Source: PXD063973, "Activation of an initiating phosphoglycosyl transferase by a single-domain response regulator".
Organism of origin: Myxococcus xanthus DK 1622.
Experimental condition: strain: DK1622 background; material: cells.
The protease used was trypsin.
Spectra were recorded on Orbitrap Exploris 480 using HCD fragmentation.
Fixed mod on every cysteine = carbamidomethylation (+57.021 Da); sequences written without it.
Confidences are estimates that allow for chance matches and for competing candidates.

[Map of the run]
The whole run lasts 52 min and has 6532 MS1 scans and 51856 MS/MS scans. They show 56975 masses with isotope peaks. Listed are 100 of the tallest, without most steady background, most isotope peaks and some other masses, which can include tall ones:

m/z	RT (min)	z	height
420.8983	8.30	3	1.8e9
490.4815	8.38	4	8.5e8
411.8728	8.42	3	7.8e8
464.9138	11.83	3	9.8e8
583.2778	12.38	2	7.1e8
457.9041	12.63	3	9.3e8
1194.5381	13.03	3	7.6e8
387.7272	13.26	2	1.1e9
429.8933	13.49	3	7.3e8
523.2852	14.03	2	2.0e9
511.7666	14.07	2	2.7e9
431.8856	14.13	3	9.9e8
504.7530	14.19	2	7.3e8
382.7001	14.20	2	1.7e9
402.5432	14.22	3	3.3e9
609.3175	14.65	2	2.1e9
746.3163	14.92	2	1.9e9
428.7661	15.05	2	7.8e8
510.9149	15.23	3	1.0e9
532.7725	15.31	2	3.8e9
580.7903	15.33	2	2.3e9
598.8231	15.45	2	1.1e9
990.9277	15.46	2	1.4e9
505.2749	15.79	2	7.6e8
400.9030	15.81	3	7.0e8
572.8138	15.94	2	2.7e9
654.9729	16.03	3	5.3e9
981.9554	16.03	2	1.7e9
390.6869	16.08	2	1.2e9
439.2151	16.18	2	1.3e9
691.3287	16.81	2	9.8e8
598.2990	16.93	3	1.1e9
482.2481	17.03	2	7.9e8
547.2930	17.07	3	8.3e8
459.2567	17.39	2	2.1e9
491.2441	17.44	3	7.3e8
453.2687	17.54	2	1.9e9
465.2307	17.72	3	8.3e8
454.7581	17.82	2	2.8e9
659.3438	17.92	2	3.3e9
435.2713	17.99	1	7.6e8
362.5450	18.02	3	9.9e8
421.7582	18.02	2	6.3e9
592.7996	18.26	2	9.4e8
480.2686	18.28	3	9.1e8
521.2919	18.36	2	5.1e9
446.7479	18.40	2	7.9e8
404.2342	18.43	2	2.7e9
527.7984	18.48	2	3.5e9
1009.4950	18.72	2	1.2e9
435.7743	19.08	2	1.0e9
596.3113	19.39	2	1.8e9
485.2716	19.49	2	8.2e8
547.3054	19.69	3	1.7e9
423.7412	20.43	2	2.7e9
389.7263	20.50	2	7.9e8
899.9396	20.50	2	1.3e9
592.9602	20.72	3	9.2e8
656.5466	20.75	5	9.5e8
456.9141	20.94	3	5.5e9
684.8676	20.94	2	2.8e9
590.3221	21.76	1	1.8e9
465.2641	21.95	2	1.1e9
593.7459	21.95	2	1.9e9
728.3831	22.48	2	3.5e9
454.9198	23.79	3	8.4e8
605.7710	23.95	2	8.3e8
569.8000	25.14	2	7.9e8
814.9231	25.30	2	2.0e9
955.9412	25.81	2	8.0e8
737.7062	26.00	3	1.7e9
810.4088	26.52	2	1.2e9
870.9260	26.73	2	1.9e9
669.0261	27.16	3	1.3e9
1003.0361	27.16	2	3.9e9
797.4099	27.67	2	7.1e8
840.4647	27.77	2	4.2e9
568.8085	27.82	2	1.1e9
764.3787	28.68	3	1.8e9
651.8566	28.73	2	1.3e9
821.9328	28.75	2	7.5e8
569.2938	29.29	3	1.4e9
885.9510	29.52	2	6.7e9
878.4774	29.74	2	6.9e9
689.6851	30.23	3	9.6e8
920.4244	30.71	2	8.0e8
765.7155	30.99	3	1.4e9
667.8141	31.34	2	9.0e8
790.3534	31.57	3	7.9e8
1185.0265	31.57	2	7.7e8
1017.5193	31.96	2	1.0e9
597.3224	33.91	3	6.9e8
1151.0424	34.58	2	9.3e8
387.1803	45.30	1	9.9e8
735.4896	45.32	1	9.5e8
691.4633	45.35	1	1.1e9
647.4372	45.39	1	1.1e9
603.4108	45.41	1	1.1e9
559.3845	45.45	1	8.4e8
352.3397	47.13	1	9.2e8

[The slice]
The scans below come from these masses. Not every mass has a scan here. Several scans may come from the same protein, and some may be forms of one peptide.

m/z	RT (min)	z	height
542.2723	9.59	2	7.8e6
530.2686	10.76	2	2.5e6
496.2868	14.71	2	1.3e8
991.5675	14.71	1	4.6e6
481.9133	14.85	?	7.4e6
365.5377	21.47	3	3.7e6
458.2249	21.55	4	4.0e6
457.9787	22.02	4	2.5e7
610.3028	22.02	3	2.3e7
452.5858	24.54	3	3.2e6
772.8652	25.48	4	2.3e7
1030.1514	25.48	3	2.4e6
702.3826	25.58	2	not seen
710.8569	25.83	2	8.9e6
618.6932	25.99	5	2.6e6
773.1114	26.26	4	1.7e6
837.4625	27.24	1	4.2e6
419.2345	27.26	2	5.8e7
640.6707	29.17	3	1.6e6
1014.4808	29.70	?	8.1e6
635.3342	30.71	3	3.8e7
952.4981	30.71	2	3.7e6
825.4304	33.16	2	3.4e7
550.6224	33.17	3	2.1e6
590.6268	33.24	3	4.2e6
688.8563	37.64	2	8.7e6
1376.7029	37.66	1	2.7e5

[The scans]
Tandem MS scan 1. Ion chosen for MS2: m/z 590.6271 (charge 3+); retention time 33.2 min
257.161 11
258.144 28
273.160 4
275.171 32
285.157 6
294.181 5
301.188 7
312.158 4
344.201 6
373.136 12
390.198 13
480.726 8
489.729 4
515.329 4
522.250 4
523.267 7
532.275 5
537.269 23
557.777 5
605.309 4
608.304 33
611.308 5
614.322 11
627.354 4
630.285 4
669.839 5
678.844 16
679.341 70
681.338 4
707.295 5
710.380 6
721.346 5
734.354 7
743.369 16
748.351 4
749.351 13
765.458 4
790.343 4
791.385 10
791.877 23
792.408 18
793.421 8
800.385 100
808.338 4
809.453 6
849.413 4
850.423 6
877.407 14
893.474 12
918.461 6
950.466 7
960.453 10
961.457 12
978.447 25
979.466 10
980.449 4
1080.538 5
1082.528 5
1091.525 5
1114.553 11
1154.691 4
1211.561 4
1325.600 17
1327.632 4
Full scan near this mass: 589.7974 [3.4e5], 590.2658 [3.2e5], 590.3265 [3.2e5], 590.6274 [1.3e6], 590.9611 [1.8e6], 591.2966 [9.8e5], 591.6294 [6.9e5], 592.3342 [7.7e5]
Assigned peaks: none
First choice: no peptide assigned

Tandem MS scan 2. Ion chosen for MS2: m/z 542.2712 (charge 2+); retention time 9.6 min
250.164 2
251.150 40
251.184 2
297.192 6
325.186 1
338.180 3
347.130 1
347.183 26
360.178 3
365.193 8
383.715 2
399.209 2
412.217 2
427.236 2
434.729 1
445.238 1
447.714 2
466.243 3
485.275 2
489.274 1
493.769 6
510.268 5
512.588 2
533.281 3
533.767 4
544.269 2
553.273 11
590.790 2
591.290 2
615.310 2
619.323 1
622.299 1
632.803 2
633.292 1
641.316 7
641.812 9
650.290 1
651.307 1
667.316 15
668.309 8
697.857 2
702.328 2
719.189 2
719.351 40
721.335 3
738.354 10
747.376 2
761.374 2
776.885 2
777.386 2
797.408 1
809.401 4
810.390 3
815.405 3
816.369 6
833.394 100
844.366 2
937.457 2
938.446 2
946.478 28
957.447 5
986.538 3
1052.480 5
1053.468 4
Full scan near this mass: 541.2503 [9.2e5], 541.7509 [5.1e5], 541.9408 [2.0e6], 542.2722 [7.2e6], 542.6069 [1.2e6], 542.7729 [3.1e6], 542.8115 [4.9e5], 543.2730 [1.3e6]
Assigned peaks: 622.299 y5, 719.351 y6, 360.178 y6^2, 833.394 y7, 946.478 y8, 251.150 b2, 365.193 b3, 702.328 y6-17, 816.369 y7-17, 347.183 b3-18, 325.186 int. INP
First choice: HINPQTSMR
Certainty: confident, 99%
Not ruled out: -
Protein: adenosine deaminase (BHS09_07510, A0AAE6FXB9)
Looks chimeric with: AGTITKDQAANSQYR (3+, m/z 541.94): 338.180 y2, 466.243 y3, 553.273 y4, 667.316 y5, 738.354 y6, 1052.480 y9

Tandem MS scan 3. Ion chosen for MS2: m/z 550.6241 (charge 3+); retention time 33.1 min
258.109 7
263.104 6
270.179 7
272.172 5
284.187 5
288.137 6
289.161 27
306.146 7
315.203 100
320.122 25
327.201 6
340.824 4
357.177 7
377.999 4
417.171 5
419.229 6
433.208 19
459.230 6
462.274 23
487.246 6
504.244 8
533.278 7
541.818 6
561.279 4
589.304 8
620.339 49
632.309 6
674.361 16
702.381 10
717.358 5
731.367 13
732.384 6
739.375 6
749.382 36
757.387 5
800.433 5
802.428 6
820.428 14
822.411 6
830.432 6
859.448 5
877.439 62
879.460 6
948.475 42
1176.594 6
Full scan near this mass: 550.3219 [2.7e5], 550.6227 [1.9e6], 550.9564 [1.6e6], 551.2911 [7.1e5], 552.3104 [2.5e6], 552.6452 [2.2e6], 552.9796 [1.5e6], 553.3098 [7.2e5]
Assigned peaks: 315.203 y3, 462.274 y4, 620.339 y6, 749.382 y7, 820.428 y8, 877.439 y9, 948.475 y10, 1176.594 y12, 270.179 b3, 327.201 b4, 589.304 b6, 702.381 b7, 830.432 b9, 731.367 y7-18, 258.109 int. GAE, 263.104 int. FD, 288.137 int. ASF-18, 306.146 int. ASF, 320.122 int. GFD, 357.177 int. DLAG, 433.208 int. IGFD
First choice: GVIGFDLAGAEASFPAK
Certainty: confident, 99%
Not ruled out: -
Protein: adenosine deaminase (BHS09_07510, A0AAE6FXB9)

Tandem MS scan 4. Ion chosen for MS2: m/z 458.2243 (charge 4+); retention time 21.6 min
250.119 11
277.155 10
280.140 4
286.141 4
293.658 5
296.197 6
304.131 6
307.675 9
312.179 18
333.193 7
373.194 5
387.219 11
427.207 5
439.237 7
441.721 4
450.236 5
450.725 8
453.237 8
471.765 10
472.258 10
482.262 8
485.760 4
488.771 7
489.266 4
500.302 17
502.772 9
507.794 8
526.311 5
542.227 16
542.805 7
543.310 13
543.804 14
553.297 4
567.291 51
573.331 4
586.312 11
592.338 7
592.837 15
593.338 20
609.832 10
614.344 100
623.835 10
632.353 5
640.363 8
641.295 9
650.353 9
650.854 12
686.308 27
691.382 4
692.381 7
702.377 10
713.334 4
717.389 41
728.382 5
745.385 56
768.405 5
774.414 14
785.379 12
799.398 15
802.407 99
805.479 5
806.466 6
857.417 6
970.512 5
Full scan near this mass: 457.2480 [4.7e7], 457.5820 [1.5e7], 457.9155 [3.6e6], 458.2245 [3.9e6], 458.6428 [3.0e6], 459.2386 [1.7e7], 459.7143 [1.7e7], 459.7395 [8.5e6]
Assigned peaks: 312.179 y2, 427.207 y3, 542.227 y4, 641.295 y5, 286.141 b5^2, 686.308 b6, 799.398 b7
First choice: LREDGDLLNYVN[Deamidated]DHR
Certainty: probable, 85%
Not ruled out: anything else [unlikely, 15%]
Protein: adenosine deaminase (BHS09_07510, A0AAE6FXB9)

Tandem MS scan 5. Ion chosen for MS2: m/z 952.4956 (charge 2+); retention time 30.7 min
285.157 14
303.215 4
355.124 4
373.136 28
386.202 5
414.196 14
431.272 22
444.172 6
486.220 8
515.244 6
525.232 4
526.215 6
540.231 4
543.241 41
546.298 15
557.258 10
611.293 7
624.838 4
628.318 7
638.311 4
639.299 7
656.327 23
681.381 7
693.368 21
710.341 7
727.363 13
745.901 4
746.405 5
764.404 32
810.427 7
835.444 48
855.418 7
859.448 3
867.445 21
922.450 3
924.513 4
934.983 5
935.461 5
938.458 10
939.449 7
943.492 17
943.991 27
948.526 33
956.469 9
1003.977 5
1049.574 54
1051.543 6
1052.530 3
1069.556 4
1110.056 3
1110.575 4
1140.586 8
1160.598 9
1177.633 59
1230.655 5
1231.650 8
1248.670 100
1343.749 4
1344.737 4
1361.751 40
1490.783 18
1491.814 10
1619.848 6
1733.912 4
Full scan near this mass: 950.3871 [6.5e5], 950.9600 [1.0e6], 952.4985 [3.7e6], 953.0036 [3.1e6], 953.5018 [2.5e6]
Assigned peaks: 303.215 y2, 431.272 y3, 546.298 y4, 693.368 y5, 764.404 y6, 835.444 y7, 948.526 y8, 1049.574 y9, 1177.633 y10, 1248.670 y11, 624.838 y11^2, 1361.751 y12, 681.381 y12^2, 1490.783 y13, 745.901 y13^2, 1619.848 y14, 810.427 y14^2, 867.445 y15^2, 285.157 b3, 414.196 b4, 543.241 b5, 656.327 b6, 727.363 b7, 855.418 b8, 956.469 b9, 1069.556 b10, 1140.586 b11, 746.405 y6-18, 1160.598 y10-17, 1230.655 y11-18, 1231.650 y11-17, 1343.749 y12-18, 1344.737 y12-17, 525.232 b5-18, 526.215 b5-17, 638.311 b6-18, 639.299 b6-17, 710.341 b7-17, 938.458 b9-18, 939.449 b9-17, 1051.543 b10-18, 1052.530 b10-17, 386.202 a4, 515.244 a5, 943.492 p-18^2, 943.991 p-17^2, 355.124 int. NEE-18, 373.136 int. NEE, 486.220 int. NEEI
First choice: AVNEEIAQTLAAFDQKR
Certainty: confident, 99%
Not ruled out: -
Protein: adenosine deaminase (BHS09_07510, A0AAE6FXB9)

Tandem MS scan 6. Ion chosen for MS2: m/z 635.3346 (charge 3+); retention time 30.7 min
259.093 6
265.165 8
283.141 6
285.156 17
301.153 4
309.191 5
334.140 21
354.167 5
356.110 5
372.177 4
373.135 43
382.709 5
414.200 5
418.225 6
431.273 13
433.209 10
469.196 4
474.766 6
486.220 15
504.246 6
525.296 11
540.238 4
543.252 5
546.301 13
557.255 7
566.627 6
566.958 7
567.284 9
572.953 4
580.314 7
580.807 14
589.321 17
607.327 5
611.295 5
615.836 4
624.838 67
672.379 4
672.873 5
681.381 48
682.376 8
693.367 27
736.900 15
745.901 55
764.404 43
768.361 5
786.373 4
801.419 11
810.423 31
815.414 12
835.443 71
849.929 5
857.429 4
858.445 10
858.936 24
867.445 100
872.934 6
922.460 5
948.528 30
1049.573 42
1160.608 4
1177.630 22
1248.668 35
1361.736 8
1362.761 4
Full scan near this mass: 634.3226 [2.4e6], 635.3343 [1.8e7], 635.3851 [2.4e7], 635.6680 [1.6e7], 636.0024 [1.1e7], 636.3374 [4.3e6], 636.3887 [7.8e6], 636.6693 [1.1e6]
The same neutral mass as scan 5, at another charge and at about the same time. The peaks in common include scan 5's y9, y10, y11, y11^2, y12^2, y13^2, y14^2 and y15^2.
Assigned peaks: 431.273 y3, 546.301 y4, 693.367 y5, 764.404 y6, 382.709 y6^2, 835.443 y7, 418.225 y7^2, 948.528 y8, 474.766 y8^2, 1049.573 y9, 525.296 y9^2, 1177.630 y10, 589.321 y10^2, 1248.668 y11, 624.838 y11^2, 681.381 y12^2, 745.901 y13^2, 810.423 y14^2, 867.445 y15^2, 285.156 b3, 414.200 b4, 1160.608 y10-17, 580.314 y10-18^2, 580.807 y10-17^2, 615.836 y11-18^2, 672.379 y12-18^2, 672.873 y12-17^2, 736.900 y13-18^2, 801.419 y14-18^2, 858.445 y15-18^2, 858.936 y15-17^2, 259.093 int. EE, 283.141 int. AQT-18, 301.153 int. AQT, 334.140 int. AFD, 354.167 int. EEI-18, 372.177 int. EEI, 373.135 int. NEE, 486.220 int. NEEI
First choice: AVNEEIAQTLAAFDQKR
Certainty: confident, 99%
Not ruled out: -
Protein: adenosine deaminase (BHS09_07510, A0AAE6FXB9)

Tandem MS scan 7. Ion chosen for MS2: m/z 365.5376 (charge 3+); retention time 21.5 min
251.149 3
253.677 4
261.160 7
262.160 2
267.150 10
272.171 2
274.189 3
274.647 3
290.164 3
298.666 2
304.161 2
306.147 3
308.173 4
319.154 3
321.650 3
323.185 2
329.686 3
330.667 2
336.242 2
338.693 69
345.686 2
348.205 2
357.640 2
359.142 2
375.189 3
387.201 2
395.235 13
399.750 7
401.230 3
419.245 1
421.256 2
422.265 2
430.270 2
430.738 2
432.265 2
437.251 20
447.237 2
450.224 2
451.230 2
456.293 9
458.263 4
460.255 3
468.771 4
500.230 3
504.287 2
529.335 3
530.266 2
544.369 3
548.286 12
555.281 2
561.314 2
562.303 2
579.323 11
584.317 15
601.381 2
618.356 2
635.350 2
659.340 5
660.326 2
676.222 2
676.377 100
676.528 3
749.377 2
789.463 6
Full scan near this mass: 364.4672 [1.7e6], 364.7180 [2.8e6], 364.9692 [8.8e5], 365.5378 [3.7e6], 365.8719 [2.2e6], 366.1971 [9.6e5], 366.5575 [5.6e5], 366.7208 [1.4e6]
Assigned peaks: 432.265 y3, 579.323 y4, 290.164 y4^2, 676.377 y5, 338.693 y5^2, 789.463 y6, 395.235 y6^2, 468.771 y7^2, 504.287 y8^2, 306.147 b3, 561.314 y4-18, 562.303 y4-17, 659.340 y5-17, 329.686 y5-18^2, 460.255 y7-17^2, 401.230 b7-18^2, 261.160 int. FL
First choice: SAFLPFREK
Certainty: confident, 99%
Not ruled out: -
Protein: adenosine deaminase (BHS09_07510, A0AAE6FXB9)

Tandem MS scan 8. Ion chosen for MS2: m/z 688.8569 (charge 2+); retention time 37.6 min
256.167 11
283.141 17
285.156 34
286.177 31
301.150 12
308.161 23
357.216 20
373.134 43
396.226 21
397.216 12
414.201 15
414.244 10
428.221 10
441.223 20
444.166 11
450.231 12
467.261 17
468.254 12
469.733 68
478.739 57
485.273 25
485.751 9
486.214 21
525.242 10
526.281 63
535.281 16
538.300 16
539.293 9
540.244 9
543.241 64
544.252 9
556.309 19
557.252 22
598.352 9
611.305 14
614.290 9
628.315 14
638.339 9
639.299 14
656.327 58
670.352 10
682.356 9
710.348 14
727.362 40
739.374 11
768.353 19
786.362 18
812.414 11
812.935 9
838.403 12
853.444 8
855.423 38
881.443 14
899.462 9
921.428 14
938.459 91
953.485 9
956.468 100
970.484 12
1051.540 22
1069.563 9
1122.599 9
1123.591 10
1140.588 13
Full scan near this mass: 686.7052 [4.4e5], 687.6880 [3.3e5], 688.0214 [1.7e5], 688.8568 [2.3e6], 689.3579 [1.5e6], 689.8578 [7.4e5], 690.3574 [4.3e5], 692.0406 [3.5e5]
Compared with scan 5, the neutral mass is about 527.28 Da lighter. Shared peaks include scan 5's b4, b5, b6, b7, b8, b9, b10 and b11. Moved by the same mass: scan 5's y7 to 308.161 (y3 here).
Assigned peaks: 308.161 y3, 285.156 b3, 414.201 b4, 543.241 b5, 656.327 b6, 727.362 b7, 855.423 b8, 956.468 b9, 1069.563 b10, 1140.588 b11, 639.299 b6-17, 838.403 b8-17, 938.459 b9-18, 1051.540 b10-18, 256.167 int. LAA, 283.141 int. AQT-18, 286.177 int. TLA, 301.150 int. AQT, 357.216 int. TLAA, 373.134 int. NEE
First choice: AVNEEIAQTLAAF
Certainty: confident, 99%
Not ruled out: -
Protein: adenosine deaminase (BHS09_07510, A0AAE6FXB9)

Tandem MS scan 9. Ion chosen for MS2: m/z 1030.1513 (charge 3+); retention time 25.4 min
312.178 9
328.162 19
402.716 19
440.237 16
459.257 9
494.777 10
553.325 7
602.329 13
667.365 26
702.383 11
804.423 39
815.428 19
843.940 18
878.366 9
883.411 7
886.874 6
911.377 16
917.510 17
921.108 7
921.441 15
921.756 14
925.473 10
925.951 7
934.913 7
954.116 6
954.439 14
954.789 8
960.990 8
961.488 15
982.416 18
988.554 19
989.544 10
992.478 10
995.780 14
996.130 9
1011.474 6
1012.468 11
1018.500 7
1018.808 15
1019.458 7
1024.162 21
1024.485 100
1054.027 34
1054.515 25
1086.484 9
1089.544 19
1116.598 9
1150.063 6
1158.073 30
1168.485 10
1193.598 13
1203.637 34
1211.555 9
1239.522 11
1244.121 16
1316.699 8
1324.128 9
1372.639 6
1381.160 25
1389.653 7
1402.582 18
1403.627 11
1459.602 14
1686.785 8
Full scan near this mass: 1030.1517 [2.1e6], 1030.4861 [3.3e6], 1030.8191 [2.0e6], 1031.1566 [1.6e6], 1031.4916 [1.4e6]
Assigned peaks: 312.178 y2, 440.237 y4, 553.325 y5, 667.365 y6, 804.423 y7, 402.716 y7^2, 917.510 y8, 459.257 y8^2, 988.554 y9, 494.777 y9^2, 1116.598 y10, 1203.637 y11, 602.329 y11^2, 702.383 y13^2, 815.428 y15^2, 843.940 y16^2, 925.473 y17^2, 960.990 y18^2, 1054.027 y20^2, 1089.544 y21^2, 1158.073 y22^2, 1193.598 y23^2, 1244.121 y24^2, 1324.128 y25^2, 1381.160 y26^2, 921.108 y26^3, 328.162 b3, 911.377 b8, 982.416 b9, 1168.485 b11, 1239.522 b12, 1402.582 b13, 1459.602 b14, 886.874 b17^2, 1086.484 b21^2, 1211.555 b23^2, 1372.639 y26-17^2, 878.366 b17-17^2, 934.913 b18-17^2, 1024.162 p-18^3, 1024.485 p-17^3, 921.441 y26^3 iso1, 961.488 y18^2 iso1
First choice: NNVNCTAHAGEAYGPESISQAIHNLGAHR
Certainty: confident, 99%
Not ruled out: -
Protein: adenosine deaminase (BHS09_07510, A0AAE6FXB9)

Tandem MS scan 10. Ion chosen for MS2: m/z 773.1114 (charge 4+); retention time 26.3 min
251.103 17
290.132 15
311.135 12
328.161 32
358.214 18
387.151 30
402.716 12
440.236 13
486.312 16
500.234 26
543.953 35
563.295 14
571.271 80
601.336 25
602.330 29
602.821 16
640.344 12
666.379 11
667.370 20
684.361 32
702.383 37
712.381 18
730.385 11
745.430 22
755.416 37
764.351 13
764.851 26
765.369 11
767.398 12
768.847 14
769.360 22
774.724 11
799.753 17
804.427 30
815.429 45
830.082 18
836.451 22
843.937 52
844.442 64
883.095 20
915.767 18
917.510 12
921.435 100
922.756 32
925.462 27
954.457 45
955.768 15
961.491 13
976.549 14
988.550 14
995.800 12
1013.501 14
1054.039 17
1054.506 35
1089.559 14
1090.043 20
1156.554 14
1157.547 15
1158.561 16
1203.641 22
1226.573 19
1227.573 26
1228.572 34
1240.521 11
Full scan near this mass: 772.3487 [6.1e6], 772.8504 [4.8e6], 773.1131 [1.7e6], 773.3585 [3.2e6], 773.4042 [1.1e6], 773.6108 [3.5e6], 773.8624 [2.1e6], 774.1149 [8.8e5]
Assigned peaks: 440.236 y4, 667.370 y6, 804.427 y7, 402.716 y7^2, 917.510 y8, 988.550 y9, 1203.641 y11, 602.330 y11^2, 702.383 y13^2, 815.429 y15^2, 543.953 y15^3, 843.937 y16^2, 925.462 y17^2, 1054.039 y20^2, 1089.559 y21^2, 883.095 y25^3, 921.435 y26^3, 954.457 y27^3, 328.161 b3, 1240.521 b12, 311.135 b3-17, 768.847 p-17^4, 844.442 y16^2 iso1
First choice: NNVN[Deamidated]CTAHAGEAYGPESISQAIHNLGAHR
Certainty: unlikely, 30%
Not ruled out: NN[Deamidated]VNCTAHAGEAYGPESISQAIHNLGAHR [unlikely, 10%]; anything else [possible, 60%]
Protein: adenosine deaminase (BHS09_07510, A0AAE6FXB9), if the peptide is right

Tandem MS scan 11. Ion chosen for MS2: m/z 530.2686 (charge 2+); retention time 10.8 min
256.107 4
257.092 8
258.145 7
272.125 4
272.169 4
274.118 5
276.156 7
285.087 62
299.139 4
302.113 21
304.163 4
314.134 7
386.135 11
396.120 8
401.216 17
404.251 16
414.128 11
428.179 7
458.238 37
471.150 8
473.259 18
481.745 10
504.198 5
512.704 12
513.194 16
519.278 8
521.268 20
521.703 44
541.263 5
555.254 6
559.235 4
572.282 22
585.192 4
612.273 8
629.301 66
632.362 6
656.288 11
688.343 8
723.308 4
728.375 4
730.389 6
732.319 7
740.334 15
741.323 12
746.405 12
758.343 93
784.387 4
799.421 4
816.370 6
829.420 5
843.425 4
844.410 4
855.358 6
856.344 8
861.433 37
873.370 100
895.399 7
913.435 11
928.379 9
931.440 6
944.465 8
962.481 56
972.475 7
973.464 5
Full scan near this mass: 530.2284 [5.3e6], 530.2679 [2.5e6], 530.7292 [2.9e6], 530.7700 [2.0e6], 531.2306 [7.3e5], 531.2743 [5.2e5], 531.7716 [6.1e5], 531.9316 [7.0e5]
Assigned peaks: none
First choice: no reliable match
Seems to contain ions of: WDEGNGPER (2+, m/z 530.23): 302.113 b2, 304.163 y2, 401.216 y3, 458.238 y4, 572.282 y5, 629.301 y6, 758.343 y7, 873.370 y8

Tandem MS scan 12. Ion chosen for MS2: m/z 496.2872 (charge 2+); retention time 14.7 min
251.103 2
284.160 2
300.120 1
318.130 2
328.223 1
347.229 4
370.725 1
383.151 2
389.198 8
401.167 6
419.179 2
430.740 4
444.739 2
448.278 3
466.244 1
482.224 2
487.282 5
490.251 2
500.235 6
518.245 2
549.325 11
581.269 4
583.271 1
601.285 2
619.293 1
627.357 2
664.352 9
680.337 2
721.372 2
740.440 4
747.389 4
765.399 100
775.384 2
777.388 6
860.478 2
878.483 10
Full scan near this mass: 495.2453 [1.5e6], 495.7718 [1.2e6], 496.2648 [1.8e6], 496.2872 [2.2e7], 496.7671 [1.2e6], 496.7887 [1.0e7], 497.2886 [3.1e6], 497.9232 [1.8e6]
Assigned peaks: 347.229 y3, 448.278 y4, 549.325 y5, 664.352 y6, 765.399 y7, 878.483 y8, 328.223 b3, 747.389 y7-18, 860.478 y8-18, 430.740 y8-18^2, 487.282 p-18^2, 300.120 int. TDT-18, 318.130 int. TDT, 419.179 int. TDTT
First choice: LITDTTVTK
Certainty: confident, 99%
Not ruled out: -
Protein: adenosine deaminase (BHS09_07510, A0AAE6FXB9)

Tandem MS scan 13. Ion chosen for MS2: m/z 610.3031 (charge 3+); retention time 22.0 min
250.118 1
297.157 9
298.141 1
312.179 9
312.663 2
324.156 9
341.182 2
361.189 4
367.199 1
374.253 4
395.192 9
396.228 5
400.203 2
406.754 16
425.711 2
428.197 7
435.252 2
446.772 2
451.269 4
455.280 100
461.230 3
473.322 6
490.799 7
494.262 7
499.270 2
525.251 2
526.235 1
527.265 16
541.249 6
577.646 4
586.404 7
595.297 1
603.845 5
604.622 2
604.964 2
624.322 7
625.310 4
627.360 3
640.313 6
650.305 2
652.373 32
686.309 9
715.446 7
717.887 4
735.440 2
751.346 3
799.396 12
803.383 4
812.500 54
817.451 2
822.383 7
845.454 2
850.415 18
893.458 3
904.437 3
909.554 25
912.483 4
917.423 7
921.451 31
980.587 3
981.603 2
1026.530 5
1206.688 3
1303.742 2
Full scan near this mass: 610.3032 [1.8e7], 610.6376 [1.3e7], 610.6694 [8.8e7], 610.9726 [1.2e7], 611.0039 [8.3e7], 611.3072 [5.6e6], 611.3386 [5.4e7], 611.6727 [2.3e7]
Compared with scan 4, this peptide measures about 0.98 Da lighter. The peaks in common include that scan's b6, b7 and y2. Moved by the same mass: that scan's y4 to 541.249, y5 to 640.313.
Assigned peaks: 312.179 y2, 541.249 y4, 640.313 y5, 803.383 y6, 917.423 y7, 686.309 b6, 799.396 b7, 400.203 b7^2, 912.483 b8, 1026.530 b9, 595.297 b10^2, 604.622 p-17^3
First choice: LREDGDLLNYVNDHR
Certainty: probable, 90%
Not ruled out: -
Protein: adenosine deaminase (BHS09_07510, A0AAE6FXB9)
Looks chimeric with: VPAQMPPEAPPELVAKR (3+, m/z 610.67): 374.253 y3, 473.322 y4, 527.265 b5, 586.404 y5, 624.322 b6, 715.446 y6, 812.500 y7, 850.415 b8, 909.554 y8, 921.451 b9, 980.587 y9, 1206.688 y11, 1303.742 y12

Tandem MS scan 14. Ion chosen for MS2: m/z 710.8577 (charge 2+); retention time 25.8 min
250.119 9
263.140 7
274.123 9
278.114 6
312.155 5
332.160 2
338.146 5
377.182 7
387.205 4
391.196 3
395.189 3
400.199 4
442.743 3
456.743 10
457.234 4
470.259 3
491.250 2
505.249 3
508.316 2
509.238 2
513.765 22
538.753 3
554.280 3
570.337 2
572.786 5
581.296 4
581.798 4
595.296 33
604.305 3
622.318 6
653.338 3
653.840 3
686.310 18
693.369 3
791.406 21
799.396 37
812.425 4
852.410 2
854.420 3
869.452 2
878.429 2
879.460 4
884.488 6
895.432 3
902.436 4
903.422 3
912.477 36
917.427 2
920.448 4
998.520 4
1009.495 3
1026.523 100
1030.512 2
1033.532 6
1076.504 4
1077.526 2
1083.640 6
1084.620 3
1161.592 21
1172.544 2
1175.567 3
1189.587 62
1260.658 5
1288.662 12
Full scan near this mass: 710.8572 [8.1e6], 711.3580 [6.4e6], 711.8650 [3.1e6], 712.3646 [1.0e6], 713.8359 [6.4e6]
Against scan 13, the neutral mass is about 408.19 Da lighter. The peaks in common include scan 13's b6, b7, b7^2, b8, b9 and b10^2. Moved by the same mass: scan 13's y6 to 395.189 (y3 here), y7 to 509.238 (y4 here).
Assigned peaks: 395.189 y3, 509.238 y4, 622.318 y5, 686.310 b6, 799.396 b7, 400.199 b7^2, 912.477 b8, 456.743 b8^2, 1026.523 b9, 513.765 b9^2, 1189.587 b10, 595.296 b10^2, 1288.662 b11, 377.182 y3-18, 391.196 b7-18^2, 1009.495 b9-17, 505.249 b9-17^2, 884.488 a8, 1161.592 a10, 1260.658 a11, 250.119 int. NY-28, 263.140 int. YV, 278.114 int. NY
First choice: LREDGDLLNYVN
Certainty: confident, 99%
Not ruled out: -
Protein: adenosine deaminase (BHS09_07510, A0AAE6FXB9)

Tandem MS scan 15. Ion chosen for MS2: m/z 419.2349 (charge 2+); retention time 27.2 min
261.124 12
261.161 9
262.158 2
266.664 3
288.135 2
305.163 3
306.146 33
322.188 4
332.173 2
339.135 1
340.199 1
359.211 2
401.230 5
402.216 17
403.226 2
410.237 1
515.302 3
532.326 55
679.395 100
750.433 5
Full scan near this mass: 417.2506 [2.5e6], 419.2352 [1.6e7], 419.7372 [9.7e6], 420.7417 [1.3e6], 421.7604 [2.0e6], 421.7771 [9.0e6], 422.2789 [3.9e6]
Against scan 7, the neutral mass is about 257.14 Da lighter. Shared peaks include that scan's b3. Shifted by that mass, divided by the ion's charge: that scan's y4 to 322.188 (y2 here), y6 to 532.326 (y4 here), y6^2 to 266.664 (y4^2 here), y7^2 to 340.199 (y5^2 here).
Assigned peaks: 322.188 y2, 532.326 y4, 266.664 y4^2, 679.395 y5, 340.199 y5^2, 750.433 y6, 306.146 b3, 305.163 y2-17, 401.230 y3-18, 402.216 y3-17, 515.302 y4-17, 288.135 b3-18, 261.161 int. FL
First choice: SAFLPFR
Certainty: confident, 99%
Not ruled out: -
Protein: adenosine deaminase (BHS09_07510, A0AAE6FXB9)

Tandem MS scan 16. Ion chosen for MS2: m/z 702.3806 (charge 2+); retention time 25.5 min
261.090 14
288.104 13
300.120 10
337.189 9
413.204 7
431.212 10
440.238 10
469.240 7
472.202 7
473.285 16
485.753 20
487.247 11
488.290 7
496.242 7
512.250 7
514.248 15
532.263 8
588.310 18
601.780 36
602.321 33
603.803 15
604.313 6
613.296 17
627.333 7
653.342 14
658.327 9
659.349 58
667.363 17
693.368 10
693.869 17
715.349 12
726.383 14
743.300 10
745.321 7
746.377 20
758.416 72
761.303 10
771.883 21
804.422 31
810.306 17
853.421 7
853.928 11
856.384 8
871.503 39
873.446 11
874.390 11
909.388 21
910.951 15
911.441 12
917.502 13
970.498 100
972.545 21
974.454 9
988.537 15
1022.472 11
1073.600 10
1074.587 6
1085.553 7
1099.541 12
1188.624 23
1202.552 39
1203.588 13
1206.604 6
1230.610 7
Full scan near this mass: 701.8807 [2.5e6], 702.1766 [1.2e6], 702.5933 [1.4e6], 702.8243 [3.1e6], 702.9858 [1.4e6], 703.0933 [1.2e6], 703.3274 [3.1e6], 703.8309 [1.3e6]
Compared with scan 9, the neutral mass is about 1684.69 Da lighter. The peaks in common include scan 9's y4, y6, y7, y8, y9 and y11^2.
Assigned peaks: 440.238 y4, 667.363 y6, 804.422 y7, 917.502 y8, 988.537 y9, 602.321 y11^2, 487.247 b5, 469.240 b5-18, 1074.587 b11-18, 693.368 p-18^2, 693.869 p-17^2
First choice: SISQAIHNLGAHR
Certainty: confident, 99%
Not ruled out: -
Protein: adenosine deaminase (BHS09_07510, A0AAE6FXB9)

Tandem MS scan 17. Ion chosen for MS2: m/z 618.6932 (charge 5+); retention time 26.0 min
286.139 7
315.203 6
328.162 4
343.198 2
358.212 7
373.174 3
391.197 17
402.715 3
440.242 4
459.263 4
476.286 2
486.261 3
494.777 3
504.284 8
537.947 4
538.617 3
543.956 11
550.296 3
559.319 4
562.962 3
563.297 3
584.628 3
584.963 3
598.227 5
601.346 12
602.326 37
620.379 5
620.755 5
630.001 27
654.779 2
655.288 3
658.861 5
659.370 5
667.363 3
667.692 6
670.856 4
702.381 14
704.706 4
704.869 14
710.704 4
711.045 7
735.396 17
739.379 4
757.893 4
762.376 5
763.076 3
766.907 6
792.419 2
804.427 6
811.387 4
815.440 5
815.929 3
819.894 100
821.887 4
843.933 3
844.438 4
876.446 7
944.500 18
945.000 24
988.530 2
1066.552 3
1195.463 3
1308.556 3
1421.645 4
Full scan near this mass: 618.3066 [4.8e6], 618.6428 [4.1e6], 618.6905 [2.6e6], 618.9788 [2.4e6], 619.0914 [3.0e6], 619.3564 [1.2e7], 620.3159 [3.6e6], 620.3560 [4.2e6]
Assigned peaks: 440.242 y4, 667.363 y6, 804.427 y7, 402.715 y7^2, 459.263 y8^2, 988.530 y9, 494.777 y9^2, 602.326 y11^2, 658.861 y12^2, 702.381 y13^2, 766.907 y14^2, 815.440 y15^2, 543.956 y15^3, 843.933 y16^2, 562.962 y16^3, 328.162 b3, 486.261 y9-17^2, 550.296 y10-17^2, 757.893 y14-18^2, 563.297 y16^3 iso1, 844.438 y16^2 iso1
First choice: NNVNCTAHAGEAYGPESISQAIHNLGAHR via the M+1 peak
Certainty: possible, 50%
Not ruled out: NNVN[Deamidated]CTAHAGEAYGPESISQAIHNLGAHR [unlikely, 25%]; N[Deamidated]NVNCTAHAGEAYGPESISQAIHNLGAHR [unlikely, 5%]; anything else [unlikely, 20%]
Protein: adenosine deaminase (BHS09_07510, A0AAE6FXB9), if the peptide is right

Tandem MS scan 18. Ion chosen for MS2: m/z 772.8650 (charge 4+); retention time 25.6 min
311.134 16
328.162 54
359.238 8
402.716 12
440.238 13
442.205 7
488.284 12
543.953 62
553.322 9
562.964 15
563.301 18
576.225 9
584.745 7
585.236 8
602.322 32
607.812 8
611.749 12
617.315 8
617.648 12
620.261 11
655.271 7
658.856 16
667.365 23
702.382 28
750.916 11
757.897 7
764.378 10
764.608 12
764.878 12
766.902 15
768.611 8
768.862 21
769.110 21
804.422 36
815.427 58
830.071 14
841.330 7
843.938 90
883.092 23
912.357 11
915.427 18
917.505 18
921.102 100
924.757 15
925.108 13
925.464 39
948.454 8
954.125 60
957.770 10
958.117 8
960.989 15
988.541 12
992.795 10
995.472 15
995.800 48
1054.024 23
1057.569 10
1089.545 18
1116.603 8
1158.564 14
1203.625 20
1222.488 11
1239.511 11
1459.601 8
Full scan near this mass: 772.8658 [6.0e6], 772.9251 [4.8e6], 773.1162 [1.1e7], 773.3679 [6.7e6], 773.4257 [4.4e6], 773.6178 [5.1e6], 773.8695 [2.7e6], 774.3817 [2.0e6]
The same neutral mass as scan 9, at another charge and at about the same time. Recurring here: that scan's y13^2, y15^2, y16^2, y17^2, y18^2, y20^2, y21^2 and y26^3.
Assigned peaks: 440.238 y4, 553.322 y5, 667.365 y6, 804.422 y7, 402.716 y7^2, 917.505 y8, 988.541 y9, 1116.603 y10, 1203.625 y11, 602.322 y11^2, 658.856 y12^2, 702.382 y13^2, 766.902 y14^2, 815.427 y15^2, 543.953 y15^3, 843.938 y16^2, 562.964 y16^3, 925.464 y17^2, 617.315 y17^3, 960.989 y18^2, 1054.024 y20^2, 1089.545 y21^2, 883.092 y25^3, 921.102 y26^3, 954.125 y27^3, 328.162 b3, 442.205 b4, 584.745 b11^2, 1239.511 b12, 620.261 b12^2, 1459.601 b14, 757.897 y14-18^2, 311.134 b3-17, 576.225 b11-17^2, 1222.488 b12-17, 611.749 b12-17^2, 768.611 p-17^4, 563.301 y16^3 iso1, 617.648 y17^3 iso1, 768.862 p-17^4 iso1, 769.110 p-17^4 iso2
First choice: NNVNCTAHAGEAYGPESISQAIHNLGAHR
Certainty: confident, 99%
Not ruled out: -
Protein: adenosine deaminase (BHS09_07510, A0AAE6FXB9)

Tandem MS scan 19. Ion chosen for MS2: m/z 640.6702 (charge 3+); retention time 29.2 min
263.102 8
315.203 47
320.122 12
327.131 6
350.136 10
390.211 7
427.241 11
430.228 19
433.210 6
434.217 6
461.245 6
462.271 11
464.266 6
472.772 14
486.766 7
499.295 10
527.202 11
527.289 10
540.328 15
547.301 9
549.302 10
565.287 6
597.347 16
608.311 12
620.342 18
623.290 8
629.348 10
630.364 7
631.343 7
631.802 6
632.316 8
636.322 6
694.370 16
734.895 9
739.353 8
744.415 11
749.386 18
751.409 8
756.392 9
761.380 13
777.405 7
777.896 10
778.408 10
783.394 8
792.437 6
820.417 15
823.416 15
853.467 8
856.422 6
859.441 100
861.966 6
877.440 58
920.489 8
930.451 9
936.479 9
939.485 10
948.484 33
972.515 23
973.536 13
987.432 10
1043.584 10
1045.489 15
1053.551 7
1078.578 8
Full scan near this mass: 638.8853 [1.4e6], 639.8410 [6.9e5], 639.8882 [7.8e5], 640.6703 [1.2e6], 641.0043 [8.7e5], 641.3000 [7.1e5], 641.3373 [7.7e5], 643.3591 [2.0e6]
Against scan 3, the neutral mass is about 270.14 Da heavier. Recurring here: that scan's y3, y4, y6, y7, y8, y9 and y10. Shifted by that mass: scan 3's b3 to 540.328 (b5 here), b4 to 597.347 (b6 here), b6 to 859.441 (b8 here), b7 to 972.515 (b9 here).
Assigned peaks: 315.203 y3, 462.271 y4, 549.302 y5, 620.342 y6, 749.386 y7, 820.417 y8, 877.440 y9, 948.484 y10, 427.241 b4, 540.328 b5, 597.347 b6, 744.415 b7, 859.441 b8, 430.228 b8^2, 972.515 b9, 486.766 b9^2, 263.102 int. FD, 320.122 int. GFD, 433.210 int. IGFD
First choice: NRGVIGFDLAGAEASFPAK
Certainty: confident, 99%
Not ruled out: -
Protein: adenosine deaminase (BHS09_07510, A0AAE6FXB9)

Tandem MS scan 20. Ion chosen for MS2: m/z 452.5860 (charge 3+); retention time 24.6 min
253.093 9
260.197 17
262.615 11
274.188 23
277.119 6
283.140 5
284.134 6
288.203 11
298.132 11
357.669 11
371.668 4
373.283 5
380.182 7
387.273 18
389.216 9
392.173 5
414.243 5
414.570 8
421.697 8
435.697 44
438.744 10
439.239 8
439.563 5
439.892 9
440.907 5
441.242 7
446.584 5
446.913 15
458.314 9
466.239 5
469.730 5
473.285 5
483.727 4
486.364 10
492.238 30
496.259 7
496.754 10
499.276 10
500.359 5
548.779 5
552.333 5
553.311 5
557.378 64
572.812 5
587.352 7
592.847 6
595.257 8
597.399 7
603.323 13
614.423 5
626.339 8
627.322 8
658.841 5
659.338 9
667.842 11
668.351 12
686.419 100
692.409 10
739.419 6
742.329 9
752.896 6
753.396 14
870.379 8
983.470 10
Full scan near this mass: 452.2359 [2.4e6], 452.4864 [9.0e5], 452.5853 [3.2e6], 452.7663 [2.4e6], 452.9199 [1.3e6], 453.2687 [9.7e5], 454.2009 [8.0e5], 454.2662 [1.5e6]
Assigned peaks: 260.197 y2, 373.283 y3, 486.364 y4, 614.423 y5, 552.333 y9^2, 414.243 y10^3, 253.093 b2, 262.615 b4^2, 595.257 b5, 298.132 b5^2, 742.329 b6, 371.668 b6^2, 870.379 b7, 435.697 b7^2, 983.470 b8, 492.238 b8^2, 548.779 b9^2, 597.399 y5-17, 392.173 b3-17, 483.727 b8-17^2, 446.584 p-18^3, 446.913 p-17^3, 389.216 int. FQL
First choice: DHRDAFQLILK
Certainty: confident, 99%
Not ruled out: -
Protein: adenosine deaminase (BHS09_07510, A0AAE6FXB9)

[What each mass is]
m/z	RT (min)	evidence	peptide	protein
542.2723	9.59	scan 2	HINPQTSMR	adenosine deaminase (A0AAE6FXB9)
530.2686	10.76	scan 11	unknown	-
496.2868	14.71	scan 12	LITDTTVTK	adenosine deaminase (A0AAE6FXB9)
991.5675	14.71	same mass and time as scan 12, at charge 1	LITDTTVTK	adenosine deaminase (A0AAE6FXB9)
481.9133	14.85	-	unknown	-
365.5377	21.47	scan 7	SAFLPFREK	adenosine deaminase (A0AAE6FXB9)
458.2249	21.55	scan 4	LREDGDLLNYVN[Deamidated]DHR	adenosine deaminase (A0AAE6FXB9)
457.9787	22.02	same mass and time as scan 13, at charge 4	LREDGDLLNYVNDHR	adenosine deaminase (A0AAE6FXB9)
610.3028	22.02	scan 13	LREDGDLLNYVNDHR	adenosine deaminase (A0AAE6FXB9)
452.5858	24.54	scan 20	DHRDAFQLILK	adenosine deaminase (A0AAE6FXB9)
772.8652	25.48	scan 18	NNVNCTAHAGEAYGPESISQAIHNLGAHR	adenosine deaminase (A0AAE6FXB9)
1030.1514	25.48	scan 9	NNVNCTAHAGEAYGPESISQAIHNLGAHR	adenosine deaminase (A0AAE6FXB9)
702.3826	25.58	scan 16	SISQAIHNLGAHR	adenosine deaminase (A0AAE6FXB9)
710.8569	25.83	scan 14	LREDGDLLNYVN	adenosine deaminase (A0AAE6FXB9)
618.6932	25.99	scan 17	NNVNCTAHAGEAYGPESISQAIHNLGAHR via the M+1 peak (uncertain)	adenosine deaminase (A0AAE6FXB9), if the peptide is right
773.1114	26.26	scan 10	NNVN[Deamidated]CTAHAGEAYGPESISQAIHNLGAHR (only a guess)	adenosine deaminase (A0AAE6FXB9), if the peptide is right
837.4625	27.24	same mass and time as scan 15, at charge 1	SAFLPFR	adenosine deaminase (A0AAE6FXB9)
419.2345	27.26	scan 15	SAFLPFR	adenosine deaminase (A0AAE6FXB9)
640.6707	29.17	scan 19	NRGVIGFDLAGAEASFPAK	adenosine deaminase (A0AAE6FXB9)
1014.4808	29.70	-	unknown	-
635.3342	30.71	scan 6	AVNEEIAQTLAAFDQKR	adenosine deaminase (A0AAE6FXB9)
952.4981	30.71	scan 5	AVNEEIAQTLAAFDQKR	adenosine deaminase (A0AAE6FXB9)
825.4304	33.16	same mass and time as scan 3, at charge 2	GVIGFDLAGAEASFPAK	adenosine deaminase (A0AAE6FXB9)
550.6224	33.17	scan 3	GVIGFDLAGAEASFPAK	adenosine deaminase (A0AAE6FXB9)
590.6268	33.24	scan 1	unknown	-
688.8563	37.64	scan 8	AVNEEIAQTLAAF	adenosine deaminase (A0AAE6FXB9)
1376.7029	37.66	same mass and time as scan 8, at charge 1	AVNEEIAQTLAAF	adenosine deaminase (A0AAE6FXB9)

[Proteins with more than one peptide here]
- Scans 2, 3, 4, 5, 6, 7, 8, 9, 12, 13, 14, 15, 16, 18, 19 and 20: 13 peptides of adenosine deaminase (BHS09_07510, A0AAE6FXB9). These scans cover residues 176-184, 194-252, 259-273, 315-323, 349-357 and 363-379 of its 386 residues. Scans 10 and 17 may belong here too.